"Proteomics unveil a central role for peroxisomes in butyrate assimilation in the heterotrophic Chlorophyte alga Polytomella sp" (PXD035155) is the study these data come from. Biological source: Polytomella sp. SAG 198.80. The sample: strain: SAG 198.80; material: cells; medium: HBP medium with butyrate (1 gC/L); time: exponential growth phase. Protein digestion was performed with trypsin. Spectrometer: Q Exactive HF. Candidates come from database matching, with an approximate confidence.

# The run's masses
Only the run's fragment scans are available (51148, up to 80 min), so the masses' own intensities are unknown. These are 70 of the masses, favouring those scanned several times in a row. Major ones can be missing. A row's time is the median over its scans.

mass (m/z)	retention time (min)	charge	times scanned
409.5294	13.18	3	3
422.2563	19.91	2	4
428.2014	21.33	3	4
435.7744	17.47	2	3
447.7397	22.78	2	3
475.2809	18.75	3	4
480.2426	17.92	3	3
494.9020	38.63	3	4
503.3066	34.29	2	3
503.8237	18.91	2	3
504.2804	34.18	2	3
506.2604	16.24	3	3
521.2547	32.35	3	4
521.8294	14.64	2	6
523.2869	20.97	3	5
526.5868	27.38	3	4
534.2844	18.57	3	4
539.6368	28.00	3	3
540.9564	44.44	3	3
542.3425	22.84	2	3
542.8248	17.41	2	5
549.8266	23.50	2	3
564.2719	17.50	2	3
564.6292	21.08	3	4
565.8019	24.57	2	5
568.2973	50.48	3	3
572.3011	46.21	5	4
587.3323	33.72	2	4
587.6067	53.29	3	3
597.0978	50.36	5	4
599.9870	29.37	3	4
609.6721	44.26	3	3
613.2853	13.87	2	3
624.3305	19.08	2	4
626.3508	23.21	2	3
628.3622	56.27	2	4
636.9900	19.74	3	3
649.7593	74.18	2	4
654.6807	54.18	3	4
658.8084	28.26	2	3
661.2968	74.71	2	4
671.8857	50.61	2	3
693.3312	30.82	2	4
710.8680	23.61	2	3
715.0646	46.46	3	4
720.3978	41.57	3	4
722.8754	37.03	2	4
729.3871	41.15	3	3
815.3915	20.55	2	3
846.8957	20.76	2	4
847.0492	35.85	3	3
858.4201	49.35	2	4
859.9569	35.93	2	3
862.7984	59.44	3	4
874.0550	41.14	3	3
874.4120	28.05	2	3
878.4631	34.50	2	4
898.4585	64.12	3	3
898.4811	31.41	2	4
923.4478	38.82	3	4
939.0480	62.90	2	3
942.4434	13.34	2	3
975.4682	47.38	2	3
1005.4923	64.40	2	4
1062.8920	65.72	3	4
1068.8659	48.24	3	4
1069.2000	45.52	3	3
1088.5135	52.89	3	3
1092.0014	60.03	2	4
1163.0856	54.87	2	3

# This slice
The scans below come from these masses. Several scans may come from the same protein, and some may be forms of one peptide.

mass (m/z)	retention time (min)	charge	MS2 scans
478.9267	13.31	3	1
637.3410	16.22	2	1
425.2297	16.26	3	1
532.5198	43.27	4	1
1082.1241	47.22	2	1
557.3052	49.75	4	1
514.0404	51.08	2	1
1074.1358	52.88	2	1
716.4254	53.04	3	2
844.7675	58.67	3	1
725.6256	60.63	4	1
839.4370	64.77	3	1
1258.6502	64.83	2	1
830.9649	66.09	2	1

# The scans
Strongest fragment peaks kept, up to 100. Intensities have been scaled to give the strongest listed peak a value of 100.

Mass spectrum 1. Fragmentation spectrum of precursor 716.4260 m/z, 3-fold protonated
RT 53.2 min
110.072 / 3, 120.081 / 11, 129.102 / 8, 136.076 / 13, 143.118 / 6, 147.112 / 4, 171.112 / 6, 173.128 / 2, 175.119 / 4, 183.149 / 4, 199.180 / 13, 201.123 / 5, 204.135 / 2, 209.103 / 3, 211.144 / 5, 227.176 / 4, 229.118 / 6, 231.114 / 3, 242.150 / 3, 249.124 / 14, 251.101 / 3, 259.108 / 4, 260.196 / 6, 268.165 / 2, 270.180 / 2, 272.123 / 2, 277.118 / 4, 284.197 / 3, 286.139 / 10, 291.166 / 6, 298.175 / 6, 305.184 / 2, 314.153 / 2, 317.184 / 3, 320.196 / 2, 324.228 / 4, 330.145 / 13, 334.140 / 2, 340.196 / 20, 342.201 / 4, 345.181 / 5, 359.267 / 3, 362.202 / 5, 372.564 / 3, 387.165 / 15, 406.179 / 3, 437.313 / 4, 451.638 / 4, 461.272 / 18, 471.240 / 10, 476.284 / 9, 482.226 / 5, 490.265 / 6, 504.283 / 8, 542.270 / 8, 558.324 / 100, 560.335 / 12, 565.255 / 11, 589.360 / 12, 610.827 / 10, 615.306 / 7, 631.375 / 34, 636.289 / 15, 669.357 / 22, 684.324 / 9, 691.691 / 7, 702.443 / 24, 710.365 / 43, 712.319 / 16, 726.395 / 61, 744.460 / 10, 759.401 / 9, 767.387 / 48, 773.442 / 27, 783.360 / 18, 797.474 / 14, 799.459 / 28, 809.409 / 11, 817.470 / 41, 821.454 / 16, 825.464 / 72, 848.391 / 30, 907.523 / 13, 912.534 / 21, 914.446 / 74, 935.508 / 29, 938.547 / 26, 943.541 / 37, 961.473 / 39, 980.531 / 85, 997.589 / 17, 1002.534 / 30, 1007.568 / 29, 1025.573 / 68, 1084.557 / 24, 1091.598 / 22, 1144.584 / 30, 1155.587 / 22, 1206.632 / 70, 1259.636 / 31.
Identified fragments: 147.112 = y(1) +K, 204.135 = y(2) +G, 291.166 = y(3) +S, 461.272 = y(5) +GL, 558.324 = y(6) +P, 799.459 = y(8) +LQ, 231.114 = b(2) +VM, 726.395 = b(6), 825.464 = b(7) +V, 938.547 = b(8) +I, 1025.573 = b(9) +S, 129.102 = y(1)-18, 669.357 = y(7)-17, 702.443 = y(14)-18^2, 1007.568 = b(9)-18, 504.283 = b(9)-18^2, 797.474 = a(7), 997.589 = a(9), 268.165 = PGL internal, 298.175 = ISP internal, 324.228 = PLL internal, 342.201 = LEV internal, 437.313 = PLLL internal
Peptide: VMRPLEVISPLLLQPGLSGK
Probability correct: 0.99
Runners-up: -
From: Peroxisomal biogenesis factor 11 (PPAR00522_LOCUS13020, A0A7S0YFR0, Polytomella parva)

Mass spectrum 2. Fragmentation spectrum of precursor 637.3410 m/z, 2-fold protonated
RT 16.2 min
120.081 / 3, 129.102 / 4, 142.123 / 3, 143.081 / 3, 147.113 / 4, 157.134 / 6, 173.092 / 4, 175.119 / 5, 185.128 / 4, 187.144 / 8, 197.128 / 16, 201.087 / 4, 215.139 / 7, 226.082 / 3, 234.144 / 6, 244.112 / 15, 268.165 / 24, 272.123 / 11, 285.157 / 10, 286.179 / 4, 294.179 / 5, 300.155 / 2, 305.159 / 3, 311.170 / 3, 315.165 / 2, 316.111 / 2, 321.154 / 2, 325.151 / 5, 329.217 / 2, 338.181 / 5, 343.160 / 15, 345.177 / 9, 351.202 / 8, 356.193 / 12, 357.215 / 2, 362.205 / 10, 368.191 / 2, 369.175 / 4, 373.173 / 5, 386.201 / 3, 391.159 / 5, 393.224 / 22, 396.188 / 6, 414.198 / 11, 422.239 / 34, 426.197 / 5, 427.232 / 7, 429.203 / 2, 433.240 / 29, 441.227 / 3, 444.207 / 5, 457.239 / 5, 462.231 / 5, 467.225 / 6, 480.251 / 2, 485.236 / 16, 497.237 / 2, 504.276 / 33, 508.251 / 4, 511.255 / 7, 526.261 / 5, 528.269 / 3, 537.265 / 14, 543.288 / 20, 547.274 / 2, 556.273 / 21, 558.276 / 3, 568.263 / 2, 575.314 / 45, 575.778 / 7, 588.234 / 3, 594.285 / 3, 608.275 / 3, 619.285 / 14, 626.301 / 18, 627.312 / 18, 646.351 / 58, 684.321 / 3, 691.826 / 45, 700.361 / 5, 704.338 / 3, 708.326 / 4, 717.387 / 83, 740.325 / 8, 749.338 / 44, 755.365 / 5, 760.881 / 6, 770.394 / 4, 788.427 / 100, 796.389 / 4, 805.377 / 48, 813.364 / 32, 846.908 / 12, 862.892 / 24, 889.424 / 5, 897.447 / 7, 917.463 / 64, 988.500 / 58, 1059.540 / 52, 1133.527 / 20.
Identified fragments: 147.113 = y(1) +K, 234.144 = y(2) +S, 362.205 = y(3) +Q, 433.240 = y(4) +A, 504.276 = y(5) +A, 575.314 = y(6) +A, 646.351 = y(7) +A, 717.387 = y(8) +A, 788.427 = y(9) +A, 917.463 = y(10) +E, 988.500 = y(11) +A, 1059.540 = y(12) +A, 215.139 = b(2) +LT, 286.179 = b(3) +A, 357.215 = b(4) +A, 129.102 = y(1)-18, 345.177 = y(3)-17, 315.165 = y(7)-17^2, 700.361 = y(8)-17, 386.201 = y(9)-17^2, 197.128 = b(2)-18, 268.165 = b(3)-18, 187.144 = a(2), 329.217 = a(4), 143.081 = AA internal, 173.092 = TA internal, 201.087 = AE internal, 272.123 = AAE internal, 285.157 = AAAA internal, 343.160 = AAEA internal, 373.173 = TAAE internal
Peptide: LTAAEAAAAAAQSK
Probability correct: 0.99
Runners-up: -
From: Peroxisomal biogenesis factor 11 (PPAR00522_LOCUS13020, A0A7S0YFR0, Polytomella parva)

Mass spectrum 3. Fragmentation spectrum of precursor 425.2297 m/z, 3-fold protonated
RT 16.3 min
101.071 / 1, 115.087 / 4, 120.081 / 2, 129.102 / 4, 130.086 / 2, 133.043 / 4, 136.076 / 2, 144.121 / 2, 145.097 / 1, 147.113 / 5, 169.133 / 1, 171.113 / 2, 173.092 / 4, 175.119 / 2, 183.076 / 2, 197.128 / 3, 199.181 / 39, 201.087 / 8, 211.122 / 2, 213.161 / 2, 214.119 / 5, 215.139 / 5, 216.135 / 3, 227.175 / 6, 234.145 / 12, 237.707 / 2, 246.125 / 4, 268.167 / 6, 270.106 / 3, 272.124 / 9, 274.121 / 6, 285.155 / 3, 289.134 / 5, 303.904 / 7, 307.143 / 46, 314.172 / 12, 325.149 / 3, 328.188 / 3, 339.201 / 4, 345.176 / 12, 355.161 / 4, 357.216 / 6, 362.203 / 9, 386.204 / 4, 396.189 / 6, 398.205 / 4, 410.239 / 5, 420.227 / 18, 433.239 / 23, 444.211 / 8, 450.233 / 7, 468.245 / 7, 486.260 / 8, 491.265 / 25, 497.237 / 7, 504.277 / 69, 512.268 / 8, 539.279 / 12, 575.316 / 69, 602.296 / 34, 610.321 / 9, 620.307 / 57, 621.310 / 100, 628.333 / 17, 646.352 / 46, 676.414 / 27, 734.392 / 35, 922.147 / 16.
The same neutral mass as scan 2, in a different charge state and at about the same time. Recurring here: that scan's b(4), y(1), y(2), y(3), y(4), y(5), y(6) and y(7).
Identified fragments: 147.113 = y(1) +K, 234.145 = y(2) +S, 362.203 = y(3) +Q, 433.239 = y(4) +A, 504.277 = y(5) +A, 575.316 = y(6) +A, 646.352 = y(7) +A, 215.139 = b(2) +LT, 357.216 = b(4) +AA, 486.260 = b(5) +E, 628.333 = b(7) +AA, 129.102 = y(1)-18, 130.086 = y(1)-17, 216.135 = y(2)-18, 345.176 = y(3)-17, 173.092 = y(3)-17^2, 386.204 = y(9)-17^2, 450.233 = y(10)-18^2, 197.128 = b(2)-18, 268.167 = b(3)-18, 339.201 = b(4)-18, 468.245 = b(5)-18, 539.279 = b(6)-18, 610.321 = b(7)-18, 214.119 = AAA internal, 272.124 = AAE internal, 285.155 = AAAA internal, 101.071 = imm(Q)
Peptide: LTAAEAAAAAAQSK
Probability correct: 0.99
Runners-up: -
From: Peroxisomal biogenesis factor 11 (PPAR00522_LOCUS13020, A0A7S0YFR0, Polytomella parva)

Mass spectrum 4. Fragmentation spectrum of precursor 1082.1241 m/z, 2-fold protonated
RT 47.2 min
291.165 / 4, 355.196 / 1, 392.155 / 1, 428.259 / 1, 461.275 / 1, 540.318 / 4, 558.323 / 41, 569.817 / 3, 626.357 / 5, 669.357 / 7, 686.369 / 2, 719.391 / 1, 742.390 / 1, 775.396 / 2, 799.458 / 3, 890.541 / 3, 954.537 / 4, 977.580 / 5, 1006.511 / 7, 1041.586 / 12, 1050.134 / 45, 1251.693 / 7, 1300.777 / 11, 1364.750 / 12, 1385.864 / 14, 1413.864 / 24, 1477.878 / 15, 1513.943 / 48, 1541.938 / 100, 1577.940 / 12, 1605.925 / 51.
Against scan 1, the neutral mass is about 15.98 Da heavier. Recurring here: scan 1's y(3), y(5), y(6) and y(8). Shifted by that mass: scan 1's b(6) to 742.390, b(8) to 954.537.
Identified fragments: 291.165 = y(3) +SGK, 461.275 = y(5) +GL, 558.323 = y(6) +P, 799.458 = y(8) +LQ, 742.390 = b(6), 954.537 = b(8) +VI, 1041.586 = b(9) +S, 569.817 = b(10)^2 +P, 1251.693 = b(11) +L, 626.357 = b(11)^2, 1477.878 = b(13) +LL, 1605.925 = b(14) +Q, 540.318 = y(6)-18, 669.357 = y(7)-17, 890.541 = b(8)-64, 977.580 = b(9)-64, 1541.938 = b(14)-64, 1577.940 = a(14), 1050.134 = precursor-64^2, 355.196 = PGLS internal
Peptide: VM(ox)RPLEVISPLLLQPGLSGK
Probability correct: 0.90
Runners-up: -
From: Peroxisomal biogenesis factor 11 (PPAR00522_LOCUS13020, A0A7S0YFR0, Polytomella parva)

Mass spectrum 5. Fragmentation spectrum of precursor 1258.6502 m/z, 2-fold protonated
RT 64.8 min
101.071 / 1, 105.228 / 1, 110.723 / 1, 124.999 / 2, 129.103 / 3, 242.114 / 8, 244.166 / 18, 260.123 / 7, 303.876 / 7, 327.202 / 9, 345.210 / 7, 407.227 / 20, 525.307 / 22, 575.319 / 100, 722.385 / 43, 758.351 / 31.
Identified fragments: 244.166 = y(2) +PK, 407.227 = y(3) +Y, 575.319 = y(5) +PA, 722.385 = y(6) +F, 260.123 = b(3) +TTG, 129.103 = y(1)-18, 242.114 = b(3)-18, 525.307 = b(6)-18
Peptide: TTGLLGVTASVMNC(cam)YLLFPAYPK
Probability correct: 0.60
Runners-up: -
From: Peroxisomal biogenesis factor 11 (PPAR00522_LOCUS13020, A0A7S0YFR0, Polytomella parva), if the peptide is right

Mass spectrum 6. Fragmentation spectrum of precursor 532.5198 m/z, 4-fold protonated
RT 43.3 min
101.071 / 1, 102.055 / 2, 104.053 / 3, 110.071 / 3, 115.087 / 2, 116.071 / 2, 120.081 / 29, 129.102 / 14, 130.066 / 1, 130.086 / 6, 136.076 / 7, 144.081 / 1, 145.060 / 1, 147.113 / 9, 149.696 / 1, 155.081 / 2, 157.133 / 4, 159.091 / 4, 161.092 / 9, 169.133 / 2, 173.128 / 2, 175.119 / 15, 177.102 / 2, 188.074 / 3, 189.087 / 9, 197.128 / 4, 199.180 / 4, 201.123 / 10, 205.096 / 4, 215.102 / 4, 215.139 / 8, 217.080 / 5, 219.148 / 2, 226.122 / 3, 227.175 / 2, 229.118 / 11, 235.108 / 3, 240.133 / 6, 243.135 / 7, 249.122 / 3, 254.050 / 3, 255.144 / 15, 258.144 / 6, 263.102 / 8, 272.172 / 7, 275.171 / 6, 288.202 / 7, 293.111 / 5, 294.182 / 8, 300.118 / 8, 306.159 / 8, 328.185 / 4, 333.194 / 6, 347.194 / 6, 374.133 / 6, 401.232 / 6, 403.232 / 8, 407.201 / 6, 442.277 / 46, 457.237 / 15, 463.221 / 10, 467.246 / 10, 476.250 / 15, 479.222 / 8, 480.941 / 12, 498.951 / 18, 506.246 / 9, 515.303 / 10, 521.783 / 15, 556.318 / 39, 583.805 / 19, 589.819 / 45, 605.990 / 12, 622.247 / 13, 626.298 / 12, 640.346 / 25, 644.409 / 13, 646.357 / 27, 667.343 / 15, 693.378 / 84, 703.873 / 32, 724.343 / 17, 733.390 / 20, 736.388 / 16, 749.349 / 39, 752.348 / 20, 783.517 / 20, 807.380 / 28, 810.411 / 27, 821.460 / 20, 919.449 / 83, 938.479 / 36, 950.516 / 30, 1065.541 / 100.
Identified fragments: 175.119 = y(1) +R, 288.202 = y(2) +I, 442.277 = y(4) +PG, 556.318 = y(5) +N, 693.378 = y(6) +H, 347.194 = y(6)^2, 950.516 = y(8) +EK, 1065.541 = y(9) +D, 589.819 = y(10)^2 +L, 646.357 = y(11)^2 +I, 703.873 = y(12)^2 +D, 622.247 = b(5), 467.246 = y(8)-17^2, 328.185 = VDI internal, 102.055 = imm(E), 104.053 = imm(M), 110.071 = imm(H), 120.081 = imm(F)
Peptide: MEFDVVDILDEKHNPGIR
Probability correct: 0.99
Runners-up: -
From: Glutaredoxin domain-containing protein (PPAR00522_LOCUS6182, A0A7S0UUM8, Polytomella parva)

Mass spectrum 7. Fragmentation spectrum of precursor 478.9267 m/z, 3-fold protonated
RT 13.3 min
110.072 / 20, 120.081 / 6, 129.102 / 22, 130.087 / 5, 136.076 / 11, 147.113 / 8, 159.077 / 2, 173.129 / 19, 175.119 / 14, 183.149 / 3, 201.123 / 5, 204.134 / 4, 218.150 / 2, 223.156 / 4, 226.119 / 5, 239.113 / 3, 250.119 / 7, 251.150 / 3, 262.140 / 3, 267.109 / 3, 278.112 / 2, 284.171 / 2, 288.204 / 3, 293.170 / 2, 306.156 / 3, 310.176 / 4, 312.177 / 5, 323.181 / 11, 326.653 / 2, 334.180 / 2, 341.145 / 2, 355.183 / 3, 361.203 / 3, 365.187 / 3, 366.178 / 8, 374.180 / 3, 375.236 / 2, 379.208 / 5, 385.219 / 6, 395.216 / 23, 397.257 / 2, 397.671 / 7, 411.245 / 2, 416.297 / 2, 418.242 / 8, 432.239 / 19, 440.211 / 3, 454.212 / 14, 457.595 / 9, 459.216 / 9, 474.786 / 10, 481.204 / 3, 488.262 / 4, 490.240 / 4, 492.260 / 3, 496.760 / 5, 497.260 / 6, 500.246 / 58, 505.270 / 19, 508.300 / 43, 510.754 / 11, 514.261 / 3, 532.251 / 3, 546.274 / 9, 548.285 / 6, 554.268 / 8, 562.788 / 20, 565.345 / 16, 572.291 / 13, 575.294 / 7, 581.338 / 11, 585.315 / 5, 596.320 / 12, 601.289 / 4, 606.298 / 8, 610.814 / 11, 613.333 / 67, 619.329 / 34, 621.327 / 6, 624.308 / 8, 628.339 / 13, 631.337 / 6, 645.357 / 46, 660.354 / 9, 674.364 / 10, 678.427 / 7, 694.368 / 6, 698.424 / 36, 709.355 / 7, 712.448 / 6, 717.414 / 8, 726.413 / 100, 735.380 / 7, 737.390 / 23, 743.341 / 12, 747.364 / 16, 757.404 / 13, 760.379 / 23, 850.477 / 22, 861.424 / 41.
Identified fragments: 175.119 = y(1) +R, 375.236 = y(3) +LS, 674.364 = y(12)^2, 201.123 = b(2) +SL, 645.357 = b(6), 760.379 = b(7) +D, 861.424 = b(8) +T, 514.261 = b(5)-18, 173.129 = a(2)
Peptide: SLISMIDTQALSR
Probability correct: 0.45
Runners-up: -
From: Mon2/Sec7/BIG1-like HDS domain-containing protein (PPAR00522_LOCUS2925, A0A7S0UM89, Polytomella parva), if the peptide is right

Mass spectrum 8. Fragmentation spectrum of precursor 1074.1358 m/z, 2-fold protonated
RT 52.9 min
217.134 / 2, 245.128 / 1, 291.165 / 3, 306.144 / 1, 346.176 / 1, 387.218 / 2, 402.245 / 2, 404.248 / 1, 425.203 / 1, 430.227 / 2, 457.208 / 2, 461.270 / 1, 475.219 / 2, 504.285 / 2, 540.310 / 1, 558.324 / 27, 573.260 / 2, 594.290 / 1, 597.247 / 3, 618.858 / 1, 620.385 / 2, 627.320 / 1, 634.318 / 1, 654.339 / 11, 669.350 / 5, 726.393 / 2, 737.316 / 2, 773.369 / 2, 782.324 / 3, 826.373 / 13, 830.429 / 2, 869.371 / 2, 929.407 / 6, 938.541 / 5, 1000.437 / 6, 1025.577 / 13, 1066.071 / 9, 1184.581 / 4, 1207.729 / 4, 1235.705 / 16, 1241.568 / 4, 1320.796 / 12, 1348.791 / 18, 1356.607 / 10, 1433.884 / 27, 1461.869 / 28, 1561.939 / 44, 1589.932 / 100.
The same neutral mass as scan 1, at another charge and at about the same time. Recurring here: that scan's b(6), b(8), b(9), y(3), y(5) and y(6).
Identified fragments: 291.165 = y(3) +SGK, 404.248 = y(4) +L, 461.270 = y(5) +G, 558.324 = y(6) +P, 387.218 = b(3) +VMR, 726.393 = b(6) +PLE, 938.541 = b(8) +VI, 1025.577 = b(9) +S, 1235.705 = b(11) +PL, 1348.791 = b(12) +L, 1461.869 = b(13) +L, 1589.932 = b(14) +Q, 540.310 = y(6)-18, 669.350 = y(7)-17, 1320.796 = a(12), 1433.884 = a(13), 1561.939 = a(14)
Peptide: VMRPLEVISPLLLQPGLSGK
Probability correct: 0.99
Runners-up: -
From: Peroxisomal biogenesis factor 11 (PPAR00522_LOCUS13020, A0A7S0YFR0, Polytomella parva)

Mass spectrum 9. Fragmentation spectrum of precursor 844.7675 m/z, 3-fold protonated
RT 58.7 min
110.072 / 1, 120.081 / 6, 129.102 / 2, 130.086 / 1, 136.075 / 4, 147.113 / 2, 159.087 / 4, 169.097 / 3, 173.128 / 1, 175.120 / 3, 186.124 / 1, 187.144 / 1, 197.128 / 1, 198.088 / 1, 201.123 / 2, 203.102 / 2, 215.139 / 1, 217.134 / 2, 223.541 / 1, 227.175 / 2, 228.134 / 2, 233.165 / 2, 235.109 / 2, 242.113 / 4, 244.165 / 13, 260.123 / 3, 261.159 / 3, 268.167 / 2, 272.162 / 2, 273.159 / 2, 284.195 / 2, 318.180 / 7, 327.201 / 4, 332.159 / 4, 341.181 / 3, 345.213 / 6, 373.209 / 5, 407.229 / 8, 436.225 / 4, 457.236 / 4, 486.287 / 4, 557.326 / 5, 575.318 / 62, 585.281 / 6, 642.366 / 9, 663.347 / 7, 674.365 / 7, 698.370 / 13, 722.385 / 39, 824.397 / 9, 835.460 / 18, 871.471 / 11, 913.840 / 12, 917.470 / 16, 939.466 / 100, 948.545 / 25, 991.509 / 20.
Identified fragments: 147.113 = y(1) +K, 244.165 = y(2) +P, 407.229 = y(3) +Y, 575.318 = y(5) +PA, 722.385 = y(6) +F, 835.460 = y(7) +L, 948.545 = y(8) +L, 203.102 = b(2) +TT, 260.123 = b(3) +G, 373.209 = b(4) +L, 486.287 = b(5) +L, 129.102 = y(1)-18, 130.086 = y(1)-17, 242.113 = b(3)-18, 345.213 = a(4), 169.097 = PA internal, 173.128 = VT-28 internal, 201.123 = VT internal, 227.175 = LL internal, 233.165 = LF-28 internal, 235.109 = AY internal, 261.159 = LF internal, 272.162 = TGL internal, 284.195 = GLL internal, 332.159 = PAY internal, 120.081 = imm(F), 136.075 = imm(Y)
Peptide: TTGLLGVTASVM(ox)NC(cam)YLLFPAYPK
Probability correct: 0.99
Runners-up: -
From: Peroxisomal biogenesis factor 11 (PPAR00522_LOCUS13020, A0A7S0YFR0, Polytomella parva)

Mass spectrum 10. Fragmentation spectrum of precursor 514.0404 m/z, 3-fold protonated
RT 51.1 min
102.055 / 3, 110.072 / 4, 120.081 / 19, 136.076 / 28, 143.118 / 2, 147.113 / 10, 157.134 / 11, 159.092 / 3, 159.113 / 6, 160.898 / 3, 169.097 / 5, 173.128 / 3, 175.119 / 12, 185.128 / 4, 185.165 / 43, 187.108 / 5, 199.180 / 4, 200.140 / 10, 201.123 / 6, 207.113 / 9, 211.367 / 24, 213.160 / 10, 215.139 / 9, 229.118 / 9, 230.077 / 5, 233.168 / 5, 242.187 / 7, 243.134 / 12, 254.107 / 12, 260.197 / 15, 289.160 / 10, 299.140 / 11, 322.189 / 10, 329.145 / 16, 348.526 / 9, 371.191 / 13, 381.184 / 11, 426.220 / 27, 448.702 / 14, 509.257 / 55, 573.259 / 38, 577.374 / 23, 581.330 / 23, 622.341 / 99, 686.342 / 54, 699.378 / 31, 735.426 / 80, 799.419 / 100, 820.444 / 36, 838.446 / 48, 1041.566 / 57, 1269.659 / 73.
Identified fragments: none
Peptide: not identified

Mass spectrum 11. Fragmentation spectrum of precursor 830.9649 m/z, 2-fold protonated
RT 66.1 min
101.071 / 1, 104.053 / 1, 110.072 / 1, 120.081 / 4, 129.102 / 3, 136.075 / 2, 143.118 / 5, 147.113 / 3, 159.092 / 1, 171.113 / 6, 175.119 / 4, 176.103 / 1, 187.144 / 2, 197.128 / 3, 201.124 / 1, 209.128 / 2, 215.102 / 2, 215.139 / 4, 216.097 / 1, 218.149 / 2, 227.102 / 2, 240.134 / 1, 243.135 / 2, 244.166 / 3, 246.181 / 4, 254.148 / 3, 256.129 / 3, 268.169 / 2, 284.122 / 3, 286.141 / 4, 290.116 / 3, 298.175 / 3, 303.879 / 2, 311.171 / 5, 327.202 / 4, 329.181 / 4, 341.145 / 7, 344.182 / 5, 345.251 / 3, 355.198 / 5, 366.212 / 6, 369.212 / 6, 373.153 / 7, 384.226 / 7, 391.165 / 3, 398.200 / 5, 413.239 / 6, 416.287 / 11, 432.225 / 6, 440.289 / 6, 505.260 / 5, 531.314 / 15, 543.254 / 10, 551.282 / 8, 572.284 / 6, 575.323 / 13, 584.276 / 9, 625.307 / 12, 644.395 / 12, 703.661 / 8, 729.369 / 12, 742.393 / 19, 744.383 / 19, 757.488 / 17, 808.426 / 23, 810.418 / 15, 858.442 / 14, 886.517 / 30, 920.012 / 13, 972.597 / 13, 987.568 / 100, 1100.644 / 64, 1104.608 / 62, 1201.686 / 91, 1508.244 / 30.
Identified fragments: 147.113 = y(1) +K, 246.181 = y(2) +V, 345.251 = y(3) +V, 416.287 = y(4) +A, 531.314 = y(5) +D, 644.395 = y(6) +I, 757.488 = y(7) +L, 886.517 = y(8) +E, 987.568 = y(9) +T, 1100.644 = y(10) +I, 1201.686 = y(11) +T, 171.113 = b(2) +GL, 329.181 = b(4) +TG, 129.102 = y(1)-18, 254.148 = b(3)-18, 311.171 = b(4)-18, 543.254 = b(6)-18, 143.118 = a(2), 244.166 = a(3), 187.144 = LT-28 internal, 197.128 = LT-18 internal, 215.139 = LT internal, 243.135 = EL internal, 286.141 = DAV internal, 290.116 = TGM internal, 344.182 = ITE internal, 391.165 = TGMT internal, 413.239 = LIDA internal, 104.053 = imm(M)
Peptide: GLTGMTITELIDAVVK
Probability correct: 0.99
Runners-up: -
From: Glutaredoxin domain-containing protein (PPAR00522_LOCUS6182, A0A7S0UUM8, Polytomella parva)

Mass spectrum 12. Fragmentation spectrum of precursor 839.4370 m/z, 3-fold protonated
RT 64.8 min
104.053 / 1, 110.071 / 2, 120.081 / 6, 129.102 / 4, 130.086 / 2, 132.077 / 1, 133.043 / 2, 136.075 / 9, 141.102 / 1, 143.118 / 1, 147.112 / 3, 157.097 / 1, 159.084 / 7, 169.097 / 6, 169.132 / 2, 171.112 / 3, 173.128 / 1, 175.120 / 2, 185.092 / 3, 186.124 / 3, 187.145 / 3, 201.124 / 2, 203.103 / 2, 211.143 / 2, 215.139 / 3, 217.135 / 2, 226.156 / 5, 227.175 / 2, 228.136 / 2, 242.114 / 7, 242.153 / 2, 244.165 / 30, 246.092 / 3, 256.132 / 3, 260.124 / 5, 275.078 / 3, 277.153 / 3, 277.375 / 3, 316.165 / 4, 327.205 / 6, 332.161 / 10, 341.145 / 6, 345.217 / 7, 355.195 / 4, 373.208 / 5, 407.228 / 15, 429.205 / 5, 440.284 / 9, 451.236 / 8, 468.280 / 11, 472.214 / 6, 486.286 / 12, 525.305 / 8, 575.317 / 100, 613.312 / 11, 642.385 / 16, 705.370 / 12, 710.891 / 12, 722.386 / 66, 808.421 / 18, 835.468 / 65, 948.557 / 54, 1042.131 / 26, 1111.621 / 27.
Relative to scan 9, this peptide measures about 15.99 Da lighter. Shared peaks include scan 9's b(5), y(1), y(2), y(3), y(5), y(6), y(7) and y(8).
Identified fragments: 147.112 = y(1) +K, 244.165 = y(2) +P, 407.228 = y(3) +Y, 575.317 = y(5) +PA, 722.386 = y(6) +F, 835.468 = y(7) +L, 948.557 = y(8) +L, 1111.621 = y(9) +Y, 203.103 = b(2) +TT, 260.124 = b(3) +G, 373.208 = b(4) +L, 486.286 = b(5) +L, 642.385 = b(7) +GV, 129.102 = y(1)-18, 130.086 = y(1)-17, 226.156 = y(2)-18, 185.092 = b(2)-18, 242.114 = b(3)-18, 355.195 = b(4)-18, 468.280 = b(5)-18, 525.305 = b(6)-18, 141.102 = PA-28 internal, 143.118 = GL-28 internal, 157.097 = GV internal, 169.097 = PA internal, 171.112 = GL internal, 173.128 = VT-28 internal, 201.124 = VT internal, 227.175 = LL internal, 246.092 = MN internal, 275.078 = NC(cam) internal, 277.153 = YL internal, 316.165 = FPA internal, 332.161 = PAY internal, 104.053 = imm(M), 120.081 = imm(F), 133.043 = imm(C(cam)), 136.075 = imm(Y)
Peptide: TTGLLGVTASVMNC(cam)YLLFPAYPK
Probability correct: 0.99
Runners-up: -
From: Peroxisomal biogenesis factor 11 (PPAR00522_LOCUS13020, A0A7S0YFR0, Polytomella parva)

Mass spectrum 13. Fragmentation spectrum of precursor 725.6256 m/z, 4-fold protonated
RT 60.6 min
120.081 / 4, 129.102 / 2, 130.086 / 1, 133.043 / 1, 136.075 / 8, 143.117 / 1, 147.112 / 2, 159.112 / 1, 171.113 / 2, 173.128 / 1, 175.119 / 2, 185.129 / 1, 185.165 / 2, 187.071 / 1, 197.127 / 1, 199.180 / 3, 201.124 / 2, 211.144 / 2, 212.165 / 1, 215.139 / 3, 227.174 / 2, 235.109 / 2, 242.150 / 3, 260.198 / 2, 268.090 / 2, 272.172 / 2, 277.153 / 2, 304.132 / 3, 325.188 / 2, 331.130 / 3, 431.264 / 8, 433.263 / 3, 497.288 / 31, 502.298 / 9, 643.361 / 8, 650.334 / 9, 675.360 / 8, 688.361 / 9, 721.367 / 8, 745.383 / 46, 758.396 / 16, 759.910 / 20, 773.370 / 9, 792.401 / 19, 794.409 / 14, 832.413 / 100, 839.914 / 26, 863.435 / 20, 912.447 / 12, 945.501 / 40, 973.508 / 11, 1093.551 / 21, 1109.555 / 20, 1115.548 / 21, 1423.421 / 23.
Identified fragments: 147.112 = y(1) +K, 260.198 = y(2) +I, 431.264 = y(4) +GN, 502.298 = y(5) +A, 688.361 = y(7) +GE, 745.383 = y(8) +G, 832.413 = y(9) +S, 945.501 = y(10) +I, 187.071 = b(2) +AD, 758.396 = b(7), 759.910 = b(14)^2, 129.102 = y(1)-18, 130.086 = y(1)-17, 721.367 = precursor-17^4, 173.128 = IS-28 internal, 185.129 = AL internal, 197.127 = LT-18 internal, 199.180 = LI-28 internal, 201.124 = IS internal, 215.139 = LT internal, 227.174 = LI internal, 235.109 = YA internal, 242.150 = IQ internal, 277.153 = LY internal, 133.043 = imm(C(cam)), 136.075 = imm(Y)
Peptide: ADSKDKLTALIQYAC(cam)LYISGGEAGNIK
Probability correct: 0.90
Runners-up: -
From: Peroxisomal biogenesis factor 11 (PPAR00522_LOCUS13020, A0A7S0YFR0, Polytomella parva)

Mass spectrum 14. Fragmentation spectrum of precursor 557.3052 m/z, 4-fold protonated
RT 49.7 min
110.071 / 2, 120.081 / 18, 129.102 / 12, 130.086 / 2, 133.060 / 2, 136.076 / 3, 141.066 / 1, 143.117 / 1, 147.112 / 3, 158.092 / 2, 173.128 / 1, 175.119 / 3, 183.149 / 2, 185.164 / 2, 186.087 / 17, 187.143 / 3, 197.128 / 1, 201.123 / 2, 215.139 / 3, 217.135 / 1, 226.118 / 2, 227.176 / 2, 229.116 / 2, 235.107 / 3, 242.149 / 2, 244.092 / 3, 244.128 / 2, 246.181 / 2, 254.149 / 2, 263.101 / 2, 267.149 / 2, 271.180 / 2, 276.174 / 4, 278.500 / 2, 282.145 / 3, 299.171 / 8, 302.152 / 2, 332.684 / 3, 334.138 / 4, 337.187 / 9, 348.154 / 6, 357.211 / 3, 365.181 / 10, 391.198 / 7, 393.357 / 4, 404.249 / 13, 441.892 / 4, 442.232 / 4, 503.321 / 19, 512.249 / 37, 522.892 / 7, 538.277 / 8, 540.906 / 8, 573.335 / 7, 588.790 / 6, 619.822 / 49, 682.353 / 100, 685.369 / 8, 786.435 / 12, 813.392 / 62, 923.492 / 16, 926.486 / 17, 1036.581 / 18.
Identified fragments: 147.112 = y(1) +K, 246.181 = y(2) +V, 404.249 = y(4) +SA, 503.321 = y(5) +V, 786.435 = b(8), 923.492 = b(9) +H, 1036.581 = b(10) +L, 619.822 = b(12)^2 +SD, 129.102 = y(1)-18, 130.086 = y(1)-17, 357.211 = y(7)-18^2, 110.071 = imm(H)
Peptide: KVSDTIAAHLSDLGSDLVSAVK
Probability correct: 0.90
Runners-up: -
From: Glutaredoxin domain-containing protein (PPAR00522_LOCUS6182, A0A7S0UUM8, Polytomella parva)

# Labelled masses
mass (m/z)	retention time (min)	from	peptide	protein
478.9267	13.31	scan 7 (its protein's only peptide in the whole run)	SLISMIDTQALSR (only a guess)	Mon2/Sec7/BIG1-like HDS domain-containing protein (A0A7S0UM89), if the peptide is right (rests on one peptide)
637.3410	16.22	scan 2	LTAAEAAAAAAQSK	Peroxisomal biogenesis factor 11 (A0A7S0YFR0)
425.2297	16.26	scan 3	LTAAEAAAAAAQSK	Peroxisomal biogenesis factor 11 (A0A7S0YFR0)
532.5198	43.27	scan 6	MEFDVVDILDEKHNPGIR	Glutaredoxin domain-containing protein (A0A7S0UUM8)
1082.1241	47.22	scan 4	VM(ox)RPLEVISPLLLQPGLSGK	Peroxisomal biogenesis factor 11 (A0A7S0YFR0)
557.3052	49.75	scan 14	KVSDTIAAHLSDLGSDLVSAVK	Glutaredoxin domain-containing protein (A0A7S0UUM8)
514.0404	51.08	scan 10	unlabelled	-
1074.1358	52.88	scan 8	VMRPLEVISPLLLQPGLSGK	Peroxisomal biogenesis factor 11 (A0A7S0YFR0)
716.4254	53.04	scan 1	VMRPLEVISPLLLQPGLSGK	Peroxisomal biogenesis factor 11 (A0A7S0YFR0)
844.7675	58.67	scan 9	TTGLLGVTASVM(ox)NC(cam)YLLFPAYPK	Peroxisomal biogenesis factor 11 (A0A7S0YFR0)
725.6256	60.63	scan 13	ADSKDKLTALIQYAC(cam)LYISGGEAGNIK	Peroxisomal biogenesis factor 11 (A0A7S0YFR0)
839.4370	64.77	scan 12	TTGLLGVTASVMNC(cam)YLLFPAYPK	Peroxisomal biogenesis factor 11 (A0A7S0YFR0)
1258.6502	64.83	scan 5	TTGLLGVTASVMNC(cam)YLLFPAYPK (uncertain)	Peroxisomal biogenesis factor 11 (A0A7S0YFR0), if the peptide is right
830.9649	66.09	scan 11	GLTGMTITELIDAVVK	Glutaredoxin domain-containing protein (A0A7S0UUM8)

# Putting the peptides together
- Scans 1, 2, 3, 4, 8, 9, 12 and 13: 4 peptides of Peroxisomal biogenesis factor 11 (PPAR00522_LOCUS13020, A0A7S0YFR0, Polytomella parva). These scans cover residues 18-44, 59-78, 173-186 and 217-239 of its 243 residues. Scan 5 may belong here too.
- Scans 6, 11 and 14: 3 peptides of Glutaredoxin domain-containing protein (PPAR00522_LOCUS6182, A0A7S0UUM8, Polytomella parva). These scans cover residues 105-126, 212-227 and 259-276 of its 320 residues.